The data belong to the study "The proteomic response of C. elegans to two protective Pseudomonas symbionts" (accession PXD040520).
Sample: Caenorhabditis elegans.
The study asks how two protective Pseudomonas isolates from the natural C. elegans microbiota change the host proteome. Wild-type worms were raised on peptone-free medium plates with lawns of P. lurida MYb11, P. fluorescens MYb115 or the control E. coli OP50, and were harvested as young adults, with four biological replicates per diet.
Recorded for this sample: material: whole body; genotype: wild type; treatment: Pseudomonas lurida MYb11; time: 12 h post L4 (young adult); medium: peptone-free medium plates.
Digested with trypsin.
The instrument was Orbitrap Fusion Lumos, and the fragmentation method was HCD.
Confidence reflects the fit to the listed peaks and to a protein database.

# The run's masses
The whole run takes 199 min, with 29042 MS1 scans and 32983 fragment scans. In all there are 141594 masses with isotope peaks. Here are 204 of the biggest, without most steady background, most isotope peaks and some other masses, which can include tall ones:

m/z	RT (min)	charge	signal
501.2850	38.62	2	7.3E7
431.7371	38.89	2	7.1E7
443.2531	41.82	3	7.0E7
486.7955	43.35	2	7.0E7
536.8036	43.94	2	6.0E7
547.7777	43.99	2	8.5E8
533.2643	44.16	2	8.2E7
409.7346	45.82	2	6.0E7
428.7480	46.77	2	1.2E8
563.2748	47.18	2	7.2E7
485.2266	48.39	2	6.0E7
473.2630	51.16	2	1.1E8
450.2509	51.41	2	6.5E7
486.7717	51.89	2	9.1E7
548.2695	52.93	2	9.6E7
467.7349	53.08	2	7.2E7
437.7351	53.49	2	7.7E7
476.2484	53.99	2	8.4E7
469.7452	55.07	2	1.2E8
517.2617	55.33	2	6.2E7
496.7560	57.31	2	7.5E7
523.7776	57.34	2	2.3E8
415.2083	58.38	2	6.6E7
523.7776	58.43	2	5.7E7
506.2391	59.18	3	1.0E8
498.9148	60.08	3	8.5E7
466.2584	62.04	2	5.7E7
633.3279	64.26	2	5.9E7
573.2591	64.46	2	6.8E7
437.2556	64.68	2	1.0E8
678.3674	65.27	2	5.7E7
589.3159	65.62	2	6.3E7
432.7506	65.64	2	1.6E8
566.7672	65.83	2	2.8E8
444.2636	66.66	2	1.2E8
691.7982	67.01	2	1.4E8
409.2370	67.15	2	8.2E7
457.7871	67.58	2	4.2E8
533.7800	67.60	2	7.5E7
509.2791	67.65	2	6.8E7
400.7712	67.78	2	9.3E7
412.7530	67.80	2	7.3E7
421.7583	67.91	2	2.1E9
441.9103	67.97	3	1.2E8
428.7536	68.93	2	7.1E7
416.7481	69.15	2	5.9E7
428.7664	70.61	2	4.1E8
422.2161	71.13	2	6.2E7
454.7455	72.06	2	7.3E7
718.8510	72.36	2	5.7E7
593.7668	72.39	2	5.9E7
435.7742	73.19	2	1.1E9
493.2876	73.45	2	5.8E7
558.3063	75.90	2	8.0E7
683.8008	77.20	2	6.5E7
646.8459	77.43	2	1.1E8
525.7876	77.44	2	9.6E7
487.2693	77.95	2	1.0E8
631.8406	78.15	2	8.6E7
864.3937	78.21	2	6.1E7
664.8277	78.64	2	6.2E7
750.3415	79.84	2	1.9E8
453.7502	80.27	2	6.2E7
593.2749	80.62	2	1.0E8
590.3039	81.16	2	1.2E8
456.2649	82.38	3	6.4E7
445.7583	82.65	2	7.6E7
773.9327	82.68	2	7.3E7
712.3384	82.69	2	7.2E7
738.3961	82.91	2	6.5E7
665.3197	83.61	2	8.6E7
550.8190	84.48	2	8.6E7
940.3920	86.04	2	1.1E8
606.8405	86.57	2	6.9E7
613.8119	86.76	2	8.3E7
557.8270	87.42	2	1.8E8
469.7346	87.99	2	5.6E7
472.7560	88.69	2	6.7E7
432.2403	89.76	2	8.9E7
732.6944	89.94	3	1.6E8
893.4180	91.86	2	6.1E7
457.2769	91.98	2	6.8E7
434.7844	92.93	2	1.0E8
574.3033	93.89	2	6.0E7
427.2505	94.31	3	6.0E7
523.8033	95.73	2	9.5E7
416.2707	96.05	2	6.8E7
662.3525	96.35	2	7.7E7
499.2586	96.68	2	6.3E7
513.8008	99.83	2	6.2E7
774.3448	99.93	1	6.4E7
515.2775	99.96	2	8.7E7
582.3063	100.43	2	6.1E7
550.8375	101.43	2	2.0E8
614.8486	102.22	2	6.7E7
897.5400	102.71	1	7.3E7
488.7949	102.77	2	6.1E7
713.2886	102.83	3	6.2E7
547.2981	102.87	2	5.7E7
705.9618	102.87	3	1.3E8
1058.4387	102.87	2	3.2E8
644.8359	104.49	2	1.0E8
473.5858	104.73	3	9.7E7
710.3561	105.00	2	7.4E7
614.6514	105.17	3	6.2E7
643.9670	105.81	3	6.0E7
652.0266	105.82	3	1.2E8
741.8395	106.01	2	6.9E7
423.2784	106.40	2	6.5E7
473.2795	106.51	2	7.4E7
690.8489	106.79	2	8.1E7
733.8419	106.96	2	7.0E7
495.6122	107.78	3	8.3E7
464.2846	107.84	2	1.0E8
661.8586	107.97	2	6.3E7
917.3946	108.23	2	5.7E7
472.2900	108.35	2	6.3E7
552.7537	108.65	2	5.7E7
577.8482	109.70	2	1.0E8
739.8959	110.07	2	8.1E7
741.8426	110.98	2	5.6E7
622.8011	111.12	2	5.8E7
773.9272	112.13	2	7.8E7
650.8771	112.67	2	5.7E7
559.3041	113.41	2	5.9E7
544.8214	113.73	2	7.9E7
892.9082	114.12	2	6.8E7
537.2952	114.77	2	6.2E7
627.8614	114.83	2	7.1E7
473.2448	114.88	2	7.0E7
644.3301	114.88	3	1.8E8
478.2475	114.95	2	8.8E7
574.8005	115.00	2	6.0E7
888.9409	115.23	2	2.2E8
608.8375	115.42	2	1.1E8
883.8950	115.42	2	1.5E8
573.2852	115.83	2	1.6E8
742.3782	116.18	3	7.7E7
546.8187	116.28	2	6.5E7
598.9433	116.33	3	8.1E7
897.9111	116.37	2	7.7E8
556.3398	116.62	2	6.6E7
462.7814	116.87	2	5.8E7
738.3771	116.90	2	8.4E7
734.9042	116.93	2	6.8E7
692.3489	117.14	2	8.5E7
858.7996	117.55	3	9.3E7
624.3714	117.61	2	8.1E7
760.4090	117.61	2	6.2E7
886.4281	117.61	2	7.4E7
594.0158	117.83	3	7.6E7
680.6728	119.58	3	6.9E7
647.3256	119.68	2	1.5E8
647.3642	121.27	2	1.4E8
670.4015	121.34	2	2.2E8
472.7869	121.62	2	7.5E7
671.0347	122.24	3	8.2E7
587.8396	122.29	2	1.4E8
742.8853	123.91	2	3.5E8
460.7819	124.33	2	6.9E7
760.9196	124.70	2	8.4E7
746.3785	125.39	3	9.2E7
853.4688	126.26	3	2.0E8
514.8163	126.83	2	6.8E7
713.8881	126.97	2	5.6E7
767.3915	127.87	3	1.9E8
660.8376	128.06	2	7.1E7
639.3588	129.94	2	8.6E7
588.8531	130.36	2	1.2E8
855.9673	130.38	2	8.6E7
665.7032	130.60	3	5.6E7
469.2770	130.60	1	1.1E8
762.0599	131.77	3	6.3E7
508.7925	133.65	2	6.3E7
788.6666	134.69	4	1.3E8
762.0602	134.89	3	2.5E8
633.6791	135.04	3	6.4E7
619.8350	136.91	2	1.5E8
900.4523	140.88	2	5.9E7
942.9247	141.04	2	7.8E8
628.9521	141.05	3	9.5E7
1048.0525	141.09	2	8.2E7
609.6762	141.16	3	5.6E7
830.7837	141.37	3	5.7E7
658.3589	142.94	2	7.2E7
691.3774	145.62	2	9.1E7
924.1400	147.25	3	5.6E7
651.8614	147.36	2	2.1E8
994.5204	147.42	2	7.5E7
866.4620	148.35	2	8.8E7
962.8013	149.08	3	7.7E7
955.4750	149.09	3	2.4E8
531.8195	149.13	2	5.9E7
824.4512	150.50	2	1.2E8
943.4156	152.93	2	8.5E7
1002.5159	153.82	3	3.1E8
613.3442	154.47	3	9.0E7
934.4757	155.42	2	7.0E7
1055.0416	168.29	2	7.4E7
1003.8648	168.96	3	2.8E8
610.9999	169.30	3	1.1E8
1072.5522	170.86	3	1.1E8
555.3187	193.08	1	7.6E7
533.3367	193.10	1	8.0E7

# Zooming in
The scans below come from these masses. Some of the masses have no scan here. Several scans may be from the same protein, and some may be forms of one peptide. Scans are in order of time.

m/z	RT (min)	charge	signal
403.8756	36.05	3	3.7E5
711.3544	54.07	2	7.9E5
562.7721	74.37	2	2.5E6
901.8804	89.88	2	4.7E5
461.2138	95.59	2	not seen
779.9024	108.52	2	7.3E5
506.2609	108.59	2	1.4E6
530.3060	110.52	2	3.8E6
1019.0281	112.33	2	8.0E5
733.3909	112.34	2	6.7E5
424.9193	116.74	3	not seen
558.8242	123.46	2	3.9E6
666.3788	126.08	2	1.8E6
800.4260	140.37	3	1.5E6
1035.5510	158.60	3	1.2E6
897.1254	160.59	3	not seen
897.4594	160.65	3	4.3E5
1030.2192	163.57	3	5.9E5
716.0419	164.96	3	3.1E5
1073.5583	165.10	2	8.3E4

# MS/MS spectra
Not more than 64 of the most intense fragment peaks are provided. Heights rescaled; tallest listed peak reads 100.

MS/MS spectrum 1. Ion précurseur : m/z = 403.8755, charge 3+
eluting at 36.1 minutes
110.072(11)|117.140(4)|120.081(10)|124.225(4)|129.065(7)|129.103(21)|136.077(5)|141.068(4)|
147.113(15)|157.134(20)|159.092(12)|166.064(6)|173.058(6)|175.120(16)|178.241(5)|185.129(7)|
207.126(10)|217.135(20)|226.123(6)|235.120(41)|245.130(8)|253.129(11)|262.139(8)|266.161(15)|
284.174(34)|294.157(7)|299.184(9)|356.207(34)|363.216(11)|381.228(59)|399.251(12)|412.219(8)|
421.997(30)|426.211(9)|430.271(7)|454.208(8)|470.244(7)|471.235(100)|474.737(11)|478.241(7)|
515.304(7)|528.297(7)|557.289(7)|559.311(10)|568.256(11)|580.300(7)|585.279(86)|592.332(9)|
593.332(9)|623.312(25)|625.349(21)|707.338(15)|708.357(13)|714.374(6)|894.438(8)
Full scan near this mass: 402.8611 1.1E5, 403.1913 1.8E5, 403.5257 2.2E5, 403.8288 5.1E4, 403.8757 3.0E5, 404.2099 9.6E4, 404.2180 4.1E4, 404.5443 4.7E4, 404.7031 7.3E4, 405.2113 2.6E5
Fragment assignments: 110.072 -> imm. H, 120.081 -> imm. F, 129.065 -> internal-AG, 129.103 -> y1-H2O, 147.113 -> y1, 173.058 -> internal-GD, 207.126 -> internal-PH-CO, 217.135 -> internal-PF-CO, 235.120 -> internal-PH, 245.130 -> internal-PF, 266.161 -> y2-H2O, 284.174 -> y2, 299.184 -> b3, 356.207 -> b4, 363.216 -> y3-H2O, 381.228 -> y3, 454.208 -> b5-NH3, 471.235 -> b5, 528.297 -> y4, 568.256 -> b6-NH3, 585.279 -> b6, 625.349 -> y5
Top hit: RAAGDNPFPHK
Probability: 0.99
Close rivals: none close

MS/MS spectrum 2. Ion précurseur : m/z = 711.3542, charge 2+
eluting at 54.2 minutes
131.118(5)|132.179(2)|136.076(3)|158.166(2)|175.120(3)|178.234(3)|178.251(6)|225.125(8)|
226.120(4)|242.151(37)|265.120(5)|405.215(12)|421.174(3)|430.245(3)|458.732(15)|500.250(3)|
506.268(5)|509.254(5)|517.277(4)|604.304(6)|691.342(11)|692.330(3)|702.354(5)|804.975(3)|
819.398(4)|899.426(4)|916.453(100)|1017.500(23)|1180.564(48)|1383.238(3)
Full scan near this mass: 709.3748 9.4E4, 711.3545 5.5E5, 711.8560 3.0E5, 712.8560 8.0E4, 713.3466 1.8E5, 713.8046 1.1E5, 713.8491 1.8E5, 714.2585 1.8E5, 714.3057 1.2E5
Fragment assignments: 136.076 -> imm. Y, 175.120 -> y1, 225.125 -> b2-NH3, 226.120 -> internal-PQ, 242.151 -> b2, 265.120 -> internal-YT, 405.215 -> b3, 430.245 -> y4, 458.732 -> y9^2, 500.250 -> y5-NH3, 506.268 -> b4, 509.254 -> y10^2, 517.277 -> y5, 604.304 -> y6, 691.342 -> y7, 702.354 -> p-H2O^2, 819.398 -> y8, 899.426 -> y9-NH3, 916.453 -> y9, 1017.500 -> y10, 1180.564 -> y11
Top hit: LQYTPQSSSPASR
Probability: 0.99
Close rivals: none close

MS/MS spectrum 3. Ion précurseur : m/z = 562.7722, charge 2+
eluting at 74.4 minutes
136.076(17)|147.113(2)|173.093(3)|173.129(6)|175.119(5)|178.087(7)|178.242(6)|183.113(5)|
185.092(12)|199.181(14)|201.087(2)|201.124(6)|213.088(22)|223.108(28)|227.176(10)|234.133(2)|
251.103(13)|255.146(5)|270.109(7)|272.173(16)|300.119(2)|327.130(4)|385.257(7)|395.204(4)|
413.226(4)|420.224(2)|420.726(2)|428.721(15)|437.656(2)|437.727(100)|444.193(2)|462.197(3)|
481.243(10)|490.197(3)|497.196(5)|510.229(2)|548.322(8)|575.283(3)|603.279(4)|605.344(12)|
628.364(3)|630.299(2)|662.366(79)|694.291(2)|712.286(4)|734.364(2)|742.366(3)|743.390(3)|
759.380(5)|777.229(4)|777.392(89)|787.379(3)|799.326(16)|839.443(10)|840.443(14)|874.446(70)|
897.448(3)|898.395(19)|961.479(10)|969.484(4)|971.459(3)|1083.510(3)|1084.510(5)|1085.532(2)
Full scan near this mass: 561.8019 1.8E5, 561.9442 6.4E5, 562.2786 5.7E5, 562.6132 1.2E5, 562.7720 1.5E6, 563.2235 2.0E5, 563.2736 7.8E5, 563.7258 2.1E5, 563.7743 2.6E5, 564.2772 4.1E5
Fragment assignments: 136.076 -> imm. Y, 175.119 -> y1, 185.092 -> internal-SP, 213.088 -> internal-PD, 223.108 -> a2, 251.103 -> b2, 255.146 -> y2-NH3, 270.109 -> internal-PDG, 272.173 -> y2, 300.119 -> internal-SPD, 327.130 -> internal-PDGG, 385.257 -> y3, 428.721 -> y8-H2O^2, 437.727 -> y8^2, 481.243 -> y9^2, 490.197 -> internal-PDGGY, 548.322 -> y4, 603.279 -> internal-PDGGYI, 605.344 -> y5, 662.366 -> y6, 759.380 -> y7-H2O, 777.392 -> y7, 874.446 -> y8, 961.479 -> y9
Top hit: YSPDGGYIPR
Probability: 0.99
Close rivals: none close

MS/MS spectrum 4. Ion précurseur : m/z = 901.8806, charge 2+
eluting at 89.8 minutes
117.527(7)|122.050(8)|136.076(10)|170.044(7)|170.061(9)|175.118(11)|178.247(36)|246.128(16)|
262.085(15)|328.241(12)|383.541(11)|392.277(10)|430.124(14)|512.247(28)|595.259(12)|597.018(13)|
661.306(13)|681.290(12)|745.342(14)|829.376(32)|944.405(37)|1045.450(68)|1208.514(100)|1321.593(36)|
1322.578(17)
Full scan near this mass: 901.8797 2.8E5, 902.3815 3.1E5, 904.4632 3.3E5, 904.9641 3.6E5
Fragment assignments: 136.076 -> imm. Y, 175.118 -> y1, 262.085 -> internal-TC[+57.0215], 512.247 -> y4, 595.259 -> b5, 661.306 -> y11^2, 829.376 -> y7, 944.405 -> y8, 1045.450 -> y9, 1208.514 -> y10, 1321.593 -> y11
Top hit: YGTC[+57.0215]LYTDTTDYSSR
Probability: 0.99
Close rivals: none close

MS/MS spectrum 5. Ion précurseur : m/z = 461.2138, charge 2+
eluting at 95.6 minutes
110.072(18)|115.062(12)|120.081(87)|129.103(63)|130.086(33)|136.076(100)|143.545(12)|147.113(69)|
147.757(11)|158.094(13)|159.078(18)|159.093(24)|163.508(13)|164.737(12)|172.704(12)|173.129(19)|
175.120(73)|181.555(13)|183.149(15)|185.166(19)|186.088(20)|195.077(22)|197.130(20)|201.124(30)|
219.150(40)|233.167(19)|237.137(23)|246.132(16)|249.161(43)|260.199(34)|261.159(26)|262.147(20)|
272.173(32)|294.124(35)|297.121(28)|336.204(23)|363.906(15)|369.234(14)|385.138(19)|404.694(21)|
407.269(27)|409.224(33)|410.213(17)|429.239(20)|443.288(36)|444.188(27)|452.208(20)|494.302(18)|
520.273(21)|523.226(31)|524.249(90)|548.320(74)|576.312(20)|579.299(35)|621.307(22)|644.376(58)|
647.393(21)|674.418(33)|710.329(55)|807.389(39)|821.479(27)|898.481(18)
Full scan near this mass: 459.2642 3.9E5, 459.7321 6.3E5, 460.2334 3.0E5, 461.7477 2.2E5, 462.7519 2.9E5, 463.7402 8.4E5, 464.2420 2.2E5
Fragment assignments: 120.081 -> imm. F, 158.094 -> y1-NH3, 159.093 -> imm. W, 175.120 -> y1, 195.077 -> b2-NH3, 262.147 -> y2, 409.224 -> y3, 452.208 -> p-H2O^2, 524.249 -> y4, 710.329 -> y5, 807.389 -> y6
Top hit: NPWDFSR
Probability: 0.99
Close rivals: none close

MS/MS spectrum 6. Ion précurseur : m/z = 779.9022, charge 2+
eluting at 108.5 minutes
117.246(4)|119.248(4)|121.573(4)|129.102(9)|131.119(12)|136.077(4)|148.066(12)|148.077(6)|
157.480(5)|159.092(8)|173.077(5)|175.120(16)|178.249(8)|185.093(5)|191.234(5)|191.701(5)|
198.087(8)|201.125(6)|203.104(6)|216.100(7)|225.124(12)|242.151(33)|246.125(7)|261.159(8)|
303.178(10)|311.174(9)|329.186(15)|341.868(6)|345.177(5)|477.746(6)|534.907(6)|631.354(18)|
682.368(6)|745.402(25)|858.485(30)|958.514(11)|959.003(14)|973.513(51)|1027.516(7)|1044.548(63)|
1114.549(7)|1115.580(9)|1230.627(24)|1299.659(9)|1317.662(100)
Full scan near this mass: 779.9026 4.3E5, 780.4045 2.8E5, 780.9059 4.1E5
Fragment assignments: 159.092 -> imm. W, 175.120 -> y1, 198.087 -> internal-QS-H2O, 216.100 -> internal-QS, 225.124 -> b2-NH3, 242.151 -> b2, 303.178 -> y2, 311.174 -> b3-H2O, 329.186 -> b3, 631.354 -> y5, 745.402 -> y6, 858.485 -> y7, 973.513 -> y8, 1027.516 -> y9-NH3, 1044.548 -> y9, 1230.627 -> y10, 1299.659 -> y11-H2O, 1317.662 -> y11
Top hit: LQSWADLNSQIQR
Probability: 0.99
Close rivals: none close

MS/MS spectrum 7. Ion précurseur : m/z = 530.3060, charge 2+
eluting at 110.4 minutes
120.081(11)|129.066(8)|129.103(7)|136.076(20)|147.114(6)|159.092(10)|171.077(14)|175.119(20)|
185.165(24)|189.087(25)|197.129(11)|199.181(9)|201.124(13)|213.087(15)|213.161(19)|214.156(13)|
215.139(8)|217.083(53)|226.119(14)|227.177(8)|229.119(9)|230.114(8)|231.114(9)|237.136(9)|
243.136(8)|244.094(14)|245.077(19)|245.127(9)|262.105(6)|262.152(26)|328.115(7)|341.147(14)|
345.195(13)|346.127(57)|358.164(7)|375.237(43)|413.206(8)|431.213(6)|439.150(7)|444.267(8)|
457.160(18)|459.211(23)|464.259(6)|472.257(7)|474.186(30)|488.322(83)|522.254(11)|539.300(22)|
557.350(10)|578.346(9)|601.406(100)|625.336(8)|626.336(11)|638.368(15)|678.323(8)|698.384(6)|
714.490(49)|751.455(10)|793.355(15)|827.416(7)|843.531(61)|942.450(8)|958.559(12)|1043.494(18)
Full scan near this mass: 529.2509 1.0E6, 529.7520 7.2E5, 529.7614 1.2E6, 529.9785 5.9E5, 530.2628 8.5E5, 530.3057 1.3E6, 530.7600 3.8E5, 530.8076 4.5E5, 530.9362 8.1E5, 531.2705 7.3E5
Fragment assignments: 175.119 -> y1, 189.087 -> a2, 199.181 -> internal-LI-CO, 201.124 -> internal-LS, 215.139 -> internal-EL-CO, 217.083 -> b2, 227.177 -> internal-LI, 243.136 -> internal-EL, 245.077 -> internal-DE, 245.127 -> y2-NH3, 262.152 -> y2, 328.115 -> b3-H2O, 346.127 -> b3, 358.164 -> internal-DEL, 375.237 -> y3, 431.213 -> a4, 459.211 -> b4, 488.322 -> y4, 601.406 -> y5, 714.490 -> y6, 843.531 -> y7, 958.559 -> y8
Top hit: TDELIILSR
Probability: 0.99
Close rivals: none close

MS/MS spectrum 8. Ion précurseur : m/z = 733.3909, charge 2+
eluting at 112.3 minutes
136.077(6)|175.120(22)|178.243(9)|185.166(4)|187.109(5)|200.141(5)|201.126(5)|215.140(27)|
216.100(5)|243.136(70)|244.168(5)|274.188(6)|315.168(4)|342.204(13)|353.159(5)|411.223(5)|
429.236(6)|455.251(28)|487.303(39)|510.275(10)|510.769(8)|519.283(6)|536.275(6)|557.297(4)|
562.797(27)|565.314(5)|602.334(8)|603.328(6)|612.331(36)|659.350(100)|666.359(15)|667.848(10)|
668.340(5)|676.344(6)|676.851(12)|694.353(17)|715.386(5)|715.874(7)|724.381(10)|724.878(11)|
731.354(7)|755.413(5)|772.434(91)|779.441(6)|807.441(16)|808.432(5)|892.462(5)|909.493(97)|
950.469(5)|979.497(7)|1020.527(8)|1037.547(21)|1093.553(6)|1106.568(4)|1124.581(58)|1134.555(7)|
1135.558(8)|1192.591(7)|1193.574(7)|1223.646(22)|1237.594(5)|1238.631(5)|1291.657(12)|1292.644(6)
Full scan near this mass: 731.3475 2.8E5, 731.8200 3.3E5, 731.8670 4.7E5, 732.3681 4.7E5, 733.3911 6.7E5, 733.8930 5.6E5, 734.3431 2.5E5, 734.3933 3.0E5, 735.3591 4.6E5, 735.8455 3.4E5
Fragment assignments: 175.120 -> y1, 201.126 -> b2, 411.223 -> b4-H2O, 429.236 -> b4, 455.251 -> y7^2, 510.275 -> y8-H2O^2, 510.769 -> y8-NH3^2, 519.283 -> y8^2, 557.297 -> b5, 668.340 -> y5, 724.381 -> p-H2O^2, 724.878 -> p-NH3^2, 892.462 -> y7-NH3, 909.493 -> y7, 1020.527 -> y8-NH3, 1037.547 -> y8, 1134.555 -> y9-H2O, 1135.558 -> y9-NH3, 1291.657 -> b11
Top hit: VTLDQQINEIHR
Probability: 0.90
Close rivals: none close

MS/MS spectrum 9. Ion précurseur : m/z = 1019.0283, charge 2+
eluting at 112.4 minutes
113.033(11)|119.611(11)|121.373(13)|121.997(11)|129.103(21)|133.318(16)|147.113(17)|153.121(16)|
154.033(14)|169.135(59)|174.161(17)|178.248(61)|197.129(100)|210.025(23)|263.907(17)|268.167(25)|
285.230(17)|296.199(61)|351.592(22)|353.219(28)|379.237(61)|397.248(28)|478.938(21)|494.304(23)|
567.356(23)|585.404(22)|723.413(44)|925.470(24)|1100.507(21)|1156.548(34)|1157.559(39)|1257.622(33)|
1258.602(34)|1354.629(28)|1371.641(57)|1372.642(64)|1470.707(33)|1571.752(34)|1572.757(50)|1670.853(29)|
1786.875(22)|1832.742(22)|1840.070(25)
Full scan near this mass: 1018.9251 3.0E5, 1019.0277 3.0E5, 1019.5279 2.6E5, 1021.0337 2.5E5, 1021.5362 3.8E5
Fragment assignments: 129.103 -> y1-H2O, 147.113 -> y1, 268.167 -> b3, 296.199 -> internal-PVV, 397.248 -> internal-PVVT, 494.304 -> y4, 567.356 -> b6, 723.413 -> y6, 925.470 -> y8, 1156.548 -> y11, 1157.559 -> y11 13C, 1257.622 -> y12, 1354.629 -> y13-NH3, 1371.641 -> y13, 1372.642 -> y13 13C, 1470.707 -> y14, 1571.752 -> y15, 1572.757 -> y15 13C, 1670.853 -> y16
Top hit: GIPVVTVNTGSSSDTQAYLK
Probability: 0.99
Close rivals: none close

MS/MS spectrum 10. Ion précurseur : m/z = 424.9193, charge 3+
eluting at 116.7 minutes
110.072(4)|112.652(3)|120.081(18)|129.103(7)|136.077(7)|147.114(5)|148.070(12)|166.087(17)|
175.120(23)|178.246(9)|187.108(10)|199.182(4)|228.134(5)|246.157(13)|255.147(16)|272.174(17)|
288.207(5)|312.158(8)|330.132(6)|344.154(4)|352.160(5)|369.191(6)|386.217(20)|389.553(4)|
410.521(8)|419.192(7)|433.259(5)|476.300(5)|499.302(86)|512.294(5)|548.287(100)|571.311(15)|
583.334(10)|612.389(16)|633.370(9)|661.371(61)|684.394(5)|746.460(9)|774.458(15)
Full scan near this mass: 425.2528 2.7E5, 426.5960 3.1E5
Fragment assignments: 136.077 -> imm. Y, 175.120 -> y1, 228.134 -> internal-LN, 255.147 -> y2-NH3, 272.174 -> y2, 369.191 -> y3-NH3, 386.217 -> y3, 433.259 -> b3, 499.302 -> y4, 548.287 -> b4, 612.389 -> y5, 661.371 -> b5, 746.460 -> a6, 774.458 -> b6
Top hit: RYLDLILNPR
Probability: 0.99
Close rivals: none close

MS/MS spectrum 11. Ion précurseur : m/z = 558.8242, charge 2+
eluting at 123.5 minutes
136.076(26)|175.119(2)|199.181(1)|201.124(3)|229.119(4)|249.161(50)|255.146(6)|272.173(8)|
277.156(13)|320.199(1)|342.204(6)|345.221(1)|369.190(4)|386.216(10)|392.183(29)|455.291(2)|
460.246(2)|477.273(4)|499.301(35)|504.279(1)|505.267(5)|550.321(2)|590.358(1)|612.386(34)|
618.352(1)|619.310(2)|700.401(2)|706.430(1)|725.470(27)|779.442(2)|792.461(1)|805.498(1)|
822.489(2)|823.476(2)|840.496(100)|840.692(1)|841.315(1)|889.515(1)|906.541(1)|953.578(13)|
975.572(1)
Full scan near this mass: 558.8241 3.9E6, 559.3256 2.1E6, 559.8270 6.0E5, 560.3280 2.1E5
Compared with scan 10, the neutral mass is about 156.10 Da lighter. The peaks in common include scan 10's y1, y2, y3, y4 and y5. Moved by the same mass: scan 10's b3 to 277.156 (b2 here), b4 to 392.183 (b3 here), b5 to 505.267 (b4 here), b6 to 618.352 (b5 here).
Fragment assignments: 136.076 -> imm. Y, 175.119 -> y1, 201.124 -> internal-LD-CO, 229.119 -> internal-LD, 249.161 -> a2, 255.146 -> y2-NH3, 272.173 -> y2, 277.156 -> b2, 342.204 -> internal-LDL, 369.190 -> y3-NH3, 386.216 -> y3, 392.183 -> b3, 455.291 -> internal-LDLI, 477.273 -> a4, 499.301 -> y4, 505.267 -> b4, 590.358 -> a5, 612.386 -> y5, 618.352 -> b5, 725.470 -> y6, 822.489 -> y7-H2O, 823.476 -> y7-NH3, 840.496 -> y7, 953.578 -> y8
Top hit: YLDLILNPR
Probability: 0.99
Close rivals: none close

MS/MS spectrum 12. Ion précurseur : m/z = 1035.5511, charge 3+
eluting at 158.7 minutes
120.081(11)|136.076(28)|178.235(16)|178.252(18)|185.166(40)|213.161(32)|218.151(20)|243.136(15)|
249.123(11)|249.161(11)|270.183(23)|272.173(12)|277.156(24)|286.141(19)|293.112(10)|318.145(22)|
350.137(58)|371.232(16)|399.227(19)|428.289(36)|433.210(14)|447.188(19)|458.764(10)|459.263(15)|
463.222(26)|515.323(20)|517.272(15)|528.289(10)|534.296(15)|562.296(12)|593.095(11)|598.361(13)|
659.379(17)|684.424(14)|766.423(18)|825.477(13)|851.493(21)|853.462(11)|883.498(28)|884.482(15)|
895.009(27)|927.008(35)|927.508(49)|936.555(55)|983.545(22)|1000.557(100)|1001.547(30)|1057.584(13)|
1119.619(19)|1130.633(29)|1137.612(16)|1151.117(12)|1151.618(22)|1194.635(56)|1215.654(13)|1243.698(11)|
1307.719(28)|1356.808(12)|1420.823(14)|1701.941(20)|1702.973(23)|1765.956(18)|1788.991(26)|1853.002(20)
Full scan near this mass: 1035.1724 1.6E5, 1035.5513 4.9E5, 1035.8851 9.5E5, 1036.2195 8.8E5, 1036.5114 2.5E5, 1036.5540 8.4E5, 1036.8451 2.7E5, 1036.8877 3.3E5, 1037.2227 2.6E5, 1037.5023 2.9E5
Fragment assignments: 120.081 -> imm. F, 136.076 -> imm. Y, 185.166 -> a2, 213.161 -> b2, 218.151 -> y2, 243.136 -> internal-LE, 249.123 -> internal-TF, 249.161 -> y5-H2O^2, 270.183 -> b3, 277.156 -> internal-YL, 286.141 -> internal-VGE, 293.112 -> internal-EY, 350.137 -> internal-GEY, 371.232 -> a4, 399.227 -> b4, 428.289 -> y4, 433.210 -> internal-SPTF, 459.263 -> internal-PTFL, 463.222 -> internal-GEYL, 515.323 -> y5, 534.296 -> a5, 562.296 -> b5, 598.361 -> y6-CH4SO, 851.493 -> y16-CH4SO^2, 883.498 -> y16^2, 895.009 -> y17-CH4SO^2, 927.008 -> y17^2, 927.508 -> y17^2 13C, 936.555 -> y9-CH4SO, 983.545 -> y18^2, 1000.557 -> y9, 1119.619 -> y10-H2O, 1130.633 -> y11-CH4SO, 1137.612 -> y10, 1151.117 -> y21^2, 1151.618 -> y21^2 13C, 1194.635 -> y11, 1215.654 -> y22^2, 1307.719 -> y12, 1356.808 -> y13-CH4SO, 1420.823 -> y13, 1765.956 -> y16, 1853.002 -> y17
Top hit: LVGEYLESTFISPTFLIGHPQIM[+15.9949]SPLAK
Probability: 0.99
Close rivals: none close

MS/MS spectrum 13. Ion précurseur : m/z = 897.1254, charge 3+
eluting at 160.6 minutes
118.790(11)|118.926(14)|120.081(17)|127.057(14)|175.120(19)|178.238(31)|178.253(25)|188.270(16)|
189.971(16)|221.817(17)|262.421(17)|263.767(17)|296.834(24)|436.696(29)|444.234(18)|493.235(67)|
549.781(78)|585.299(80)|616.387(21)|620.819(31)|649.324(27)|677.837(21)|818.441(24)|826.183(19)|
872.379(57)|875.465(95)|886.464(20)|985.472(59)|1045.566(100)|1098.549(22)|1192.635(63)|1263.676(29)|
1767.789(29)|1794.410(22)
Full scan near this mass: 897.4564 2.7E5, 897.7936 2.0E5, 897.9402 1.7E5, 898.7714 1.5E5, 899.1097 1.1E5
Fragment assignments: 120.081 -> imm. F, 175.120 -> y1, 616.387 -> y6, 818.441 -> y8, 872.379 -> b11, 875.465 -> y9, 985.472 -> b12, 1045.566 -> y11, 1098.549 -> b13, 1192.635 -> y12, 1263.676 -> y13
Top hit: TPGGSSGGEAALLAAGGAAFGIGSDLAGSLR at M+1
Probability: 0.70
Close rivals: PTGGSSGGEAALLAAGGAAFGIGSDLAGSLR at M+1 (prob. 0.20)
The peaks leave doubt about the order of one residue pair.

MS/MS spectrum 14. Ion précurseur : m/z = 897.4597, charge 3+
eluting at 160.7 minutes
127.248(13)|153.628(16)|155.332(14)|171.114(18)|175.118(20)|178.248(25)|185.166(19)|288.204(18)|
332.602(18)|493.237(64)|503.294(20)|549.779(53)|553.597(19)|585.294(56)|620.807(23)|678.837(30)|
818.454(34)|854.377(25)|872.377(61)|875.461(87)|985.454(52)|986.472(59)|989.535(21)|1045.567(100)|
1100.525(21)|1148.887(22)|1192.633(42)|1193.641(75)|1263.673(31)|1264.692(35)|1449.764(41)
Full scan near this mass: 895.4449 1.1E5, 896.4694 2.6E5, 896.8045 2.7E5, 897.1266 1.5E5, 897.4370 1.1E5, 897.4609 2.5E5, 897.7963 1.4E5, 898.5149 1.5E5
Fragment assignments: 171.114 -> a2, 175.118 -> y1, 288.204 -> y2, 503.294 -> y5, 872.377 -> b11, 875.461 -> y9, 985.454 -> b12, 1045.567 -> y11, 1192.633 -> y12, 1193.641 -> y12 13C, 1263.673 -> y13
Top hit: TPGGSSGGEAALLAAGGAAFGIGSDLAGSLR at M+2
Probability: 0.90
Close rivals: none close

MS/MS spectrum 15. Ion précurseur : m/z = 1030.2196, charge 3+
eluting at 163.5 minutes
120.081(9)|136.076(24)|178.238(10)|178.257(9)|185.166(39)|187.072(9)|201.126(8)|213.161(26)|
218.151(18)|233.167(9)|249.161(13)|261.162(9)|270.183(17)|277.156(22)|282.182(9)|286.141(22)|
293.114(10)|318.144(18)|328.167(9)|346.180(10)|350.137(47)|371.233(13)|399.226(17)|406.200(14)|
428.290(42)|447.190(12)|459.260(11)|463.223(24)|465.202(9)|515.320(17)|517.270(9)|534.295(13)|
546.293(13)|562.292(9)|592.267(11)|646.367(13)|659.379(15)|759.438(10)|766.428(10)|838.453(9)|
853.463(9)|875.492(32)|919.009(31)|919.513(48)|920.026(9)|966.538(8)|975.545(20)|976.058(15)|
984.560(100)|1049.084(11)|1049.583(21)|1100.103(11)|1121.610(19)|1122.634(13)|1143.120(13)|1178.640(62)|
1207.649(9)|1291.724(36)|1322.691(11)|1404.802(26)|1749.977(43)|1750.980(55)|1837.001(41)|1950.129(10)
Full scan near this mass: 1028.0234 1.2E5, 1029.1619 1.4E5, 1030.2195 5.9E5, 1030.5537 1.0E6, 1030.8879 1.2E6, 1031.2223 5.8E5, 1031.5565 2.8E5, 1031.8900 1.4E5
Relative to scan 12, the neutral mass is about 15.99 Da lighter. The peaks in common include scan 12's b2, b3, b4, b5, y2, y4 and y5. Shifted by that mass: that scan's y9 to 984.560, y10 to 1121.610, y11 to 1178.640, y12 to 1291.724, y13 to 1404.802.
Fragment assignments: 120.081 -> imm. F, 136.076 -> imm. Y, 185.166 -> a2, 187.072 -> internal-GE, 201.126 -> y2-NH3, 213.161 -> b2, 218.151 -> y2, 233.167 -> internal-FI-CO, 249.161 -> y5-H2O^2, 261.162 -> internal-FI, 270.183 -> b3, 277.156 -> internal-YL, 282.182 -> internal-PLA, 286.141 -> internal-VGE, 293.114 -> internal-EY, 328.167 -> internal-PTF-H2O, 346.180 -> internal-PTF, 350.137 -> internal-GEY, 399.226 -> b4, 406.200 -> internal-EYL, 428.290 -> y4, 459.260 -> internal-PTFL, 463.223 -> internal-GEYL, 465.202 -> internal-ESTF, 515.320 -> y5, 534.295 -> a5, 562.292 -> b5, 646.367 -> y6, 759.438 -> y7, 875.492 -> y16^2, 919.009 -> y17^2, 919.513 -> y17^2 13C, 966.538 -> y9-H2O, 975.545 -> y18^2, 984.560 -> y9, 1049.084 -> y19^2, 1049.583 -> y19^2 13C, 1121.610 -> y10, 1143.120 -> y21^2, 1178.640 -> y11, 1207.649 -> y22^2, 1291.724 -> y12, 1322.691 -> b24-NH3^2, 1404.802 -> y13, 1749.977 -> y16, 1750.980 -> y16 13C, 1837.001 -> y17
Top hit: LVGEYLESTFISPTFLIGHPQIMSPLAK
Probability: 0.99
Close rivals: none close

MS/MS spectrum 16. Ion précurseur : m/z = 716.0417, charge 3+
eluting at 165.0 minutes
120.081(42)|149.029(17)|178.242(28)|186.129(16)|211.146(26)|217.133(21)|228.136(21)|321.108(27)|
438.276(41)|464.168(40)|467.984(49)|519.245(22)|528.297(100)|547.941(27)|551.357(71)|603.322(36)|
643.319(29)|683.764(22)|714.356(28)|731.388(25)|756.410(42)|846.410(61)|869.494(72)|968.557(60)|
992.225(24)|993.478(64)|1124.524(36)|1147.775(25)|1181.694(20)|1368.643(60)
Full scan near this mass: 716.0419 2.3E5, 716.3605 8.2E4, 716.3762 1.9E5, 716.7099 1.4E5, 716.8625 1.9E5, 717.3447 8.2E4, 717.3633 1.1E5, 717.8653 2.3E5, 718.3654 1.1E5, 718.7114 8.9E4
Fragment assignments: 120.081 -> imm. F, 211.146 -> internal-PL, 228.136 -> b3, 438.276 -> b5, 551.357 -> b6, 603.322 -> y5, 714.356 -> y6-NH3, 731.388 -> y6, 846.410 -> y7, 993.478 -> y8, 1124.524 -> y9, 1368.643 -> y11
Top hit: AGVPLINIPFMFDQNLNSR
Probability: 0.99
Close rivals: none close

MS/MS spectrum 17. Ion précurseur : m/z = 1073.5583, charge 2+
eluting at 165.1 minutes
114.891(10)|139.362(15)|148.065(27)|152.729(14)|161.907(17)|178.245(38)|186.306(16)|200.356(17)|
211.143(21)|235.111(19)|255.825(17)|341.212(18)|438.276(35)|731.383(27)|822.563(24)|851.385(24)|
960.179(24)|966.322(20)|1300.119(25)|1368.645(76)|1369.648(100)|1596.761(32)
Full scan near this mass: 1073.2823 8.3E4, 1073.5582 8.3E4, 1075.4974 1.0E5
Same neutral mass as scan 16, in a different charge state and at about the same time. Shared peaks include that scan's b5, y6 and y11.
Fragment assignments: 438.276 -> b5, 731.383 -> y6, 1368.645 -> y11, 1369.648 -> y11 13C
Top hit: AGVPLINIPFMFDQNLNSR
Probability: 0.60
Close rivals: none close

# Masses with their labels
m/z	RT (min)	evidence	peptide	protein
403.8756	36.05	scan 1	RAAGDNPFPHK	kars-1
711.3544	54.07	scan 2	LQYTPQSSSPASR	clec-65
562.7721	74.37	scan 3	YSPDGGYIPR	txdc-12.2
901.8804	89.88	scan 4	YGTC[+57.0215]LYTDTTDYSSR	clec-65
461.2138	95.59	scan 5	NPWDFSR	faah-4
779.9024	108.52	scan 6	LQSWADLNSQIQR	clec-65
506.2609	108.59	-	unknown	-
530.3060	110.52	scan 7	TDELIILSR	txdc-12.2
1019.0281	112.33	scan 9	GIPVVTVNTGSSSDTQAYLK	clec-65
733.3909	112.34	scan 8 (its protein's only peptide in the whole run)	VTLDQQINEIHR	prp-21 (rests on one peptide)
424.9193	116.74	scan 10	RYLDLILNPR	kars-1
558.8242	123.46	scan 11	YLDLILNPR	kars-1
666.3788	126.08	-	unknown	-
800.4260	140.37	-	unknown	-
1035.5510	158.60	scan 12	LVGEYLESTFISPTFLIGHPQIM[+15.9949]SPLAK	kars-1
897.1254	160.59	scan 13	TPGGSSGGEAALLAAGGAAFGIGSDLAGSLR at M+1 (uncertain)	faah-4, if the peptide is right
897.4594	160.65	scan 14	TPGGSSGGEAALLAAGGAAFGIGSDLAGSLR at M+2	faah-4
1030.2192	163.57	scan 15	LVGEYLESTFISPTFLIGHPQIMSPLAK	kars-1
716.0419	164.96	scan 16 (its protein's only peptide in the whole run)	AGVPLINIPFMFDQNLNSR	ugt-46 (rests on one peptide)
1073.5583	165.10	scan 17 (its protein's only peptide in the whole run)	AGVPLINIPFMFDQNLNSR (uncertain)	ugt-46, if the peptide is right (rests on one peptide)

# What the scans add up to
- Scans 1, 10, 11, 12 and 15: 4 peptides of Lysine--tRNA ligase (kars-1, Q22099). These scans cover residues 68-78, 209-218 and 427-454 of its 572 residues.
- Scans 2, 4, 6 and 9: 4 peptides of C-type lectin domain-containing protein (clec-65, O45443). These scans cover residues 93-118, 170-189 and 238-252 of its 372 residues.
- Scans 3 and 7: 2 peptides of Thioredoxin domain-containing protein (txdc-12.2, Q9N5S7). These scans cover residues 78-86 and 104-113 of its 257 residues.
- Scans 5 and 14: 2 peptides of Monoglyceride lipase faah-4 (faah-4, Q9U217). These scans cover residues 229-266 of its 647 residues. Scan 13 may belong here too.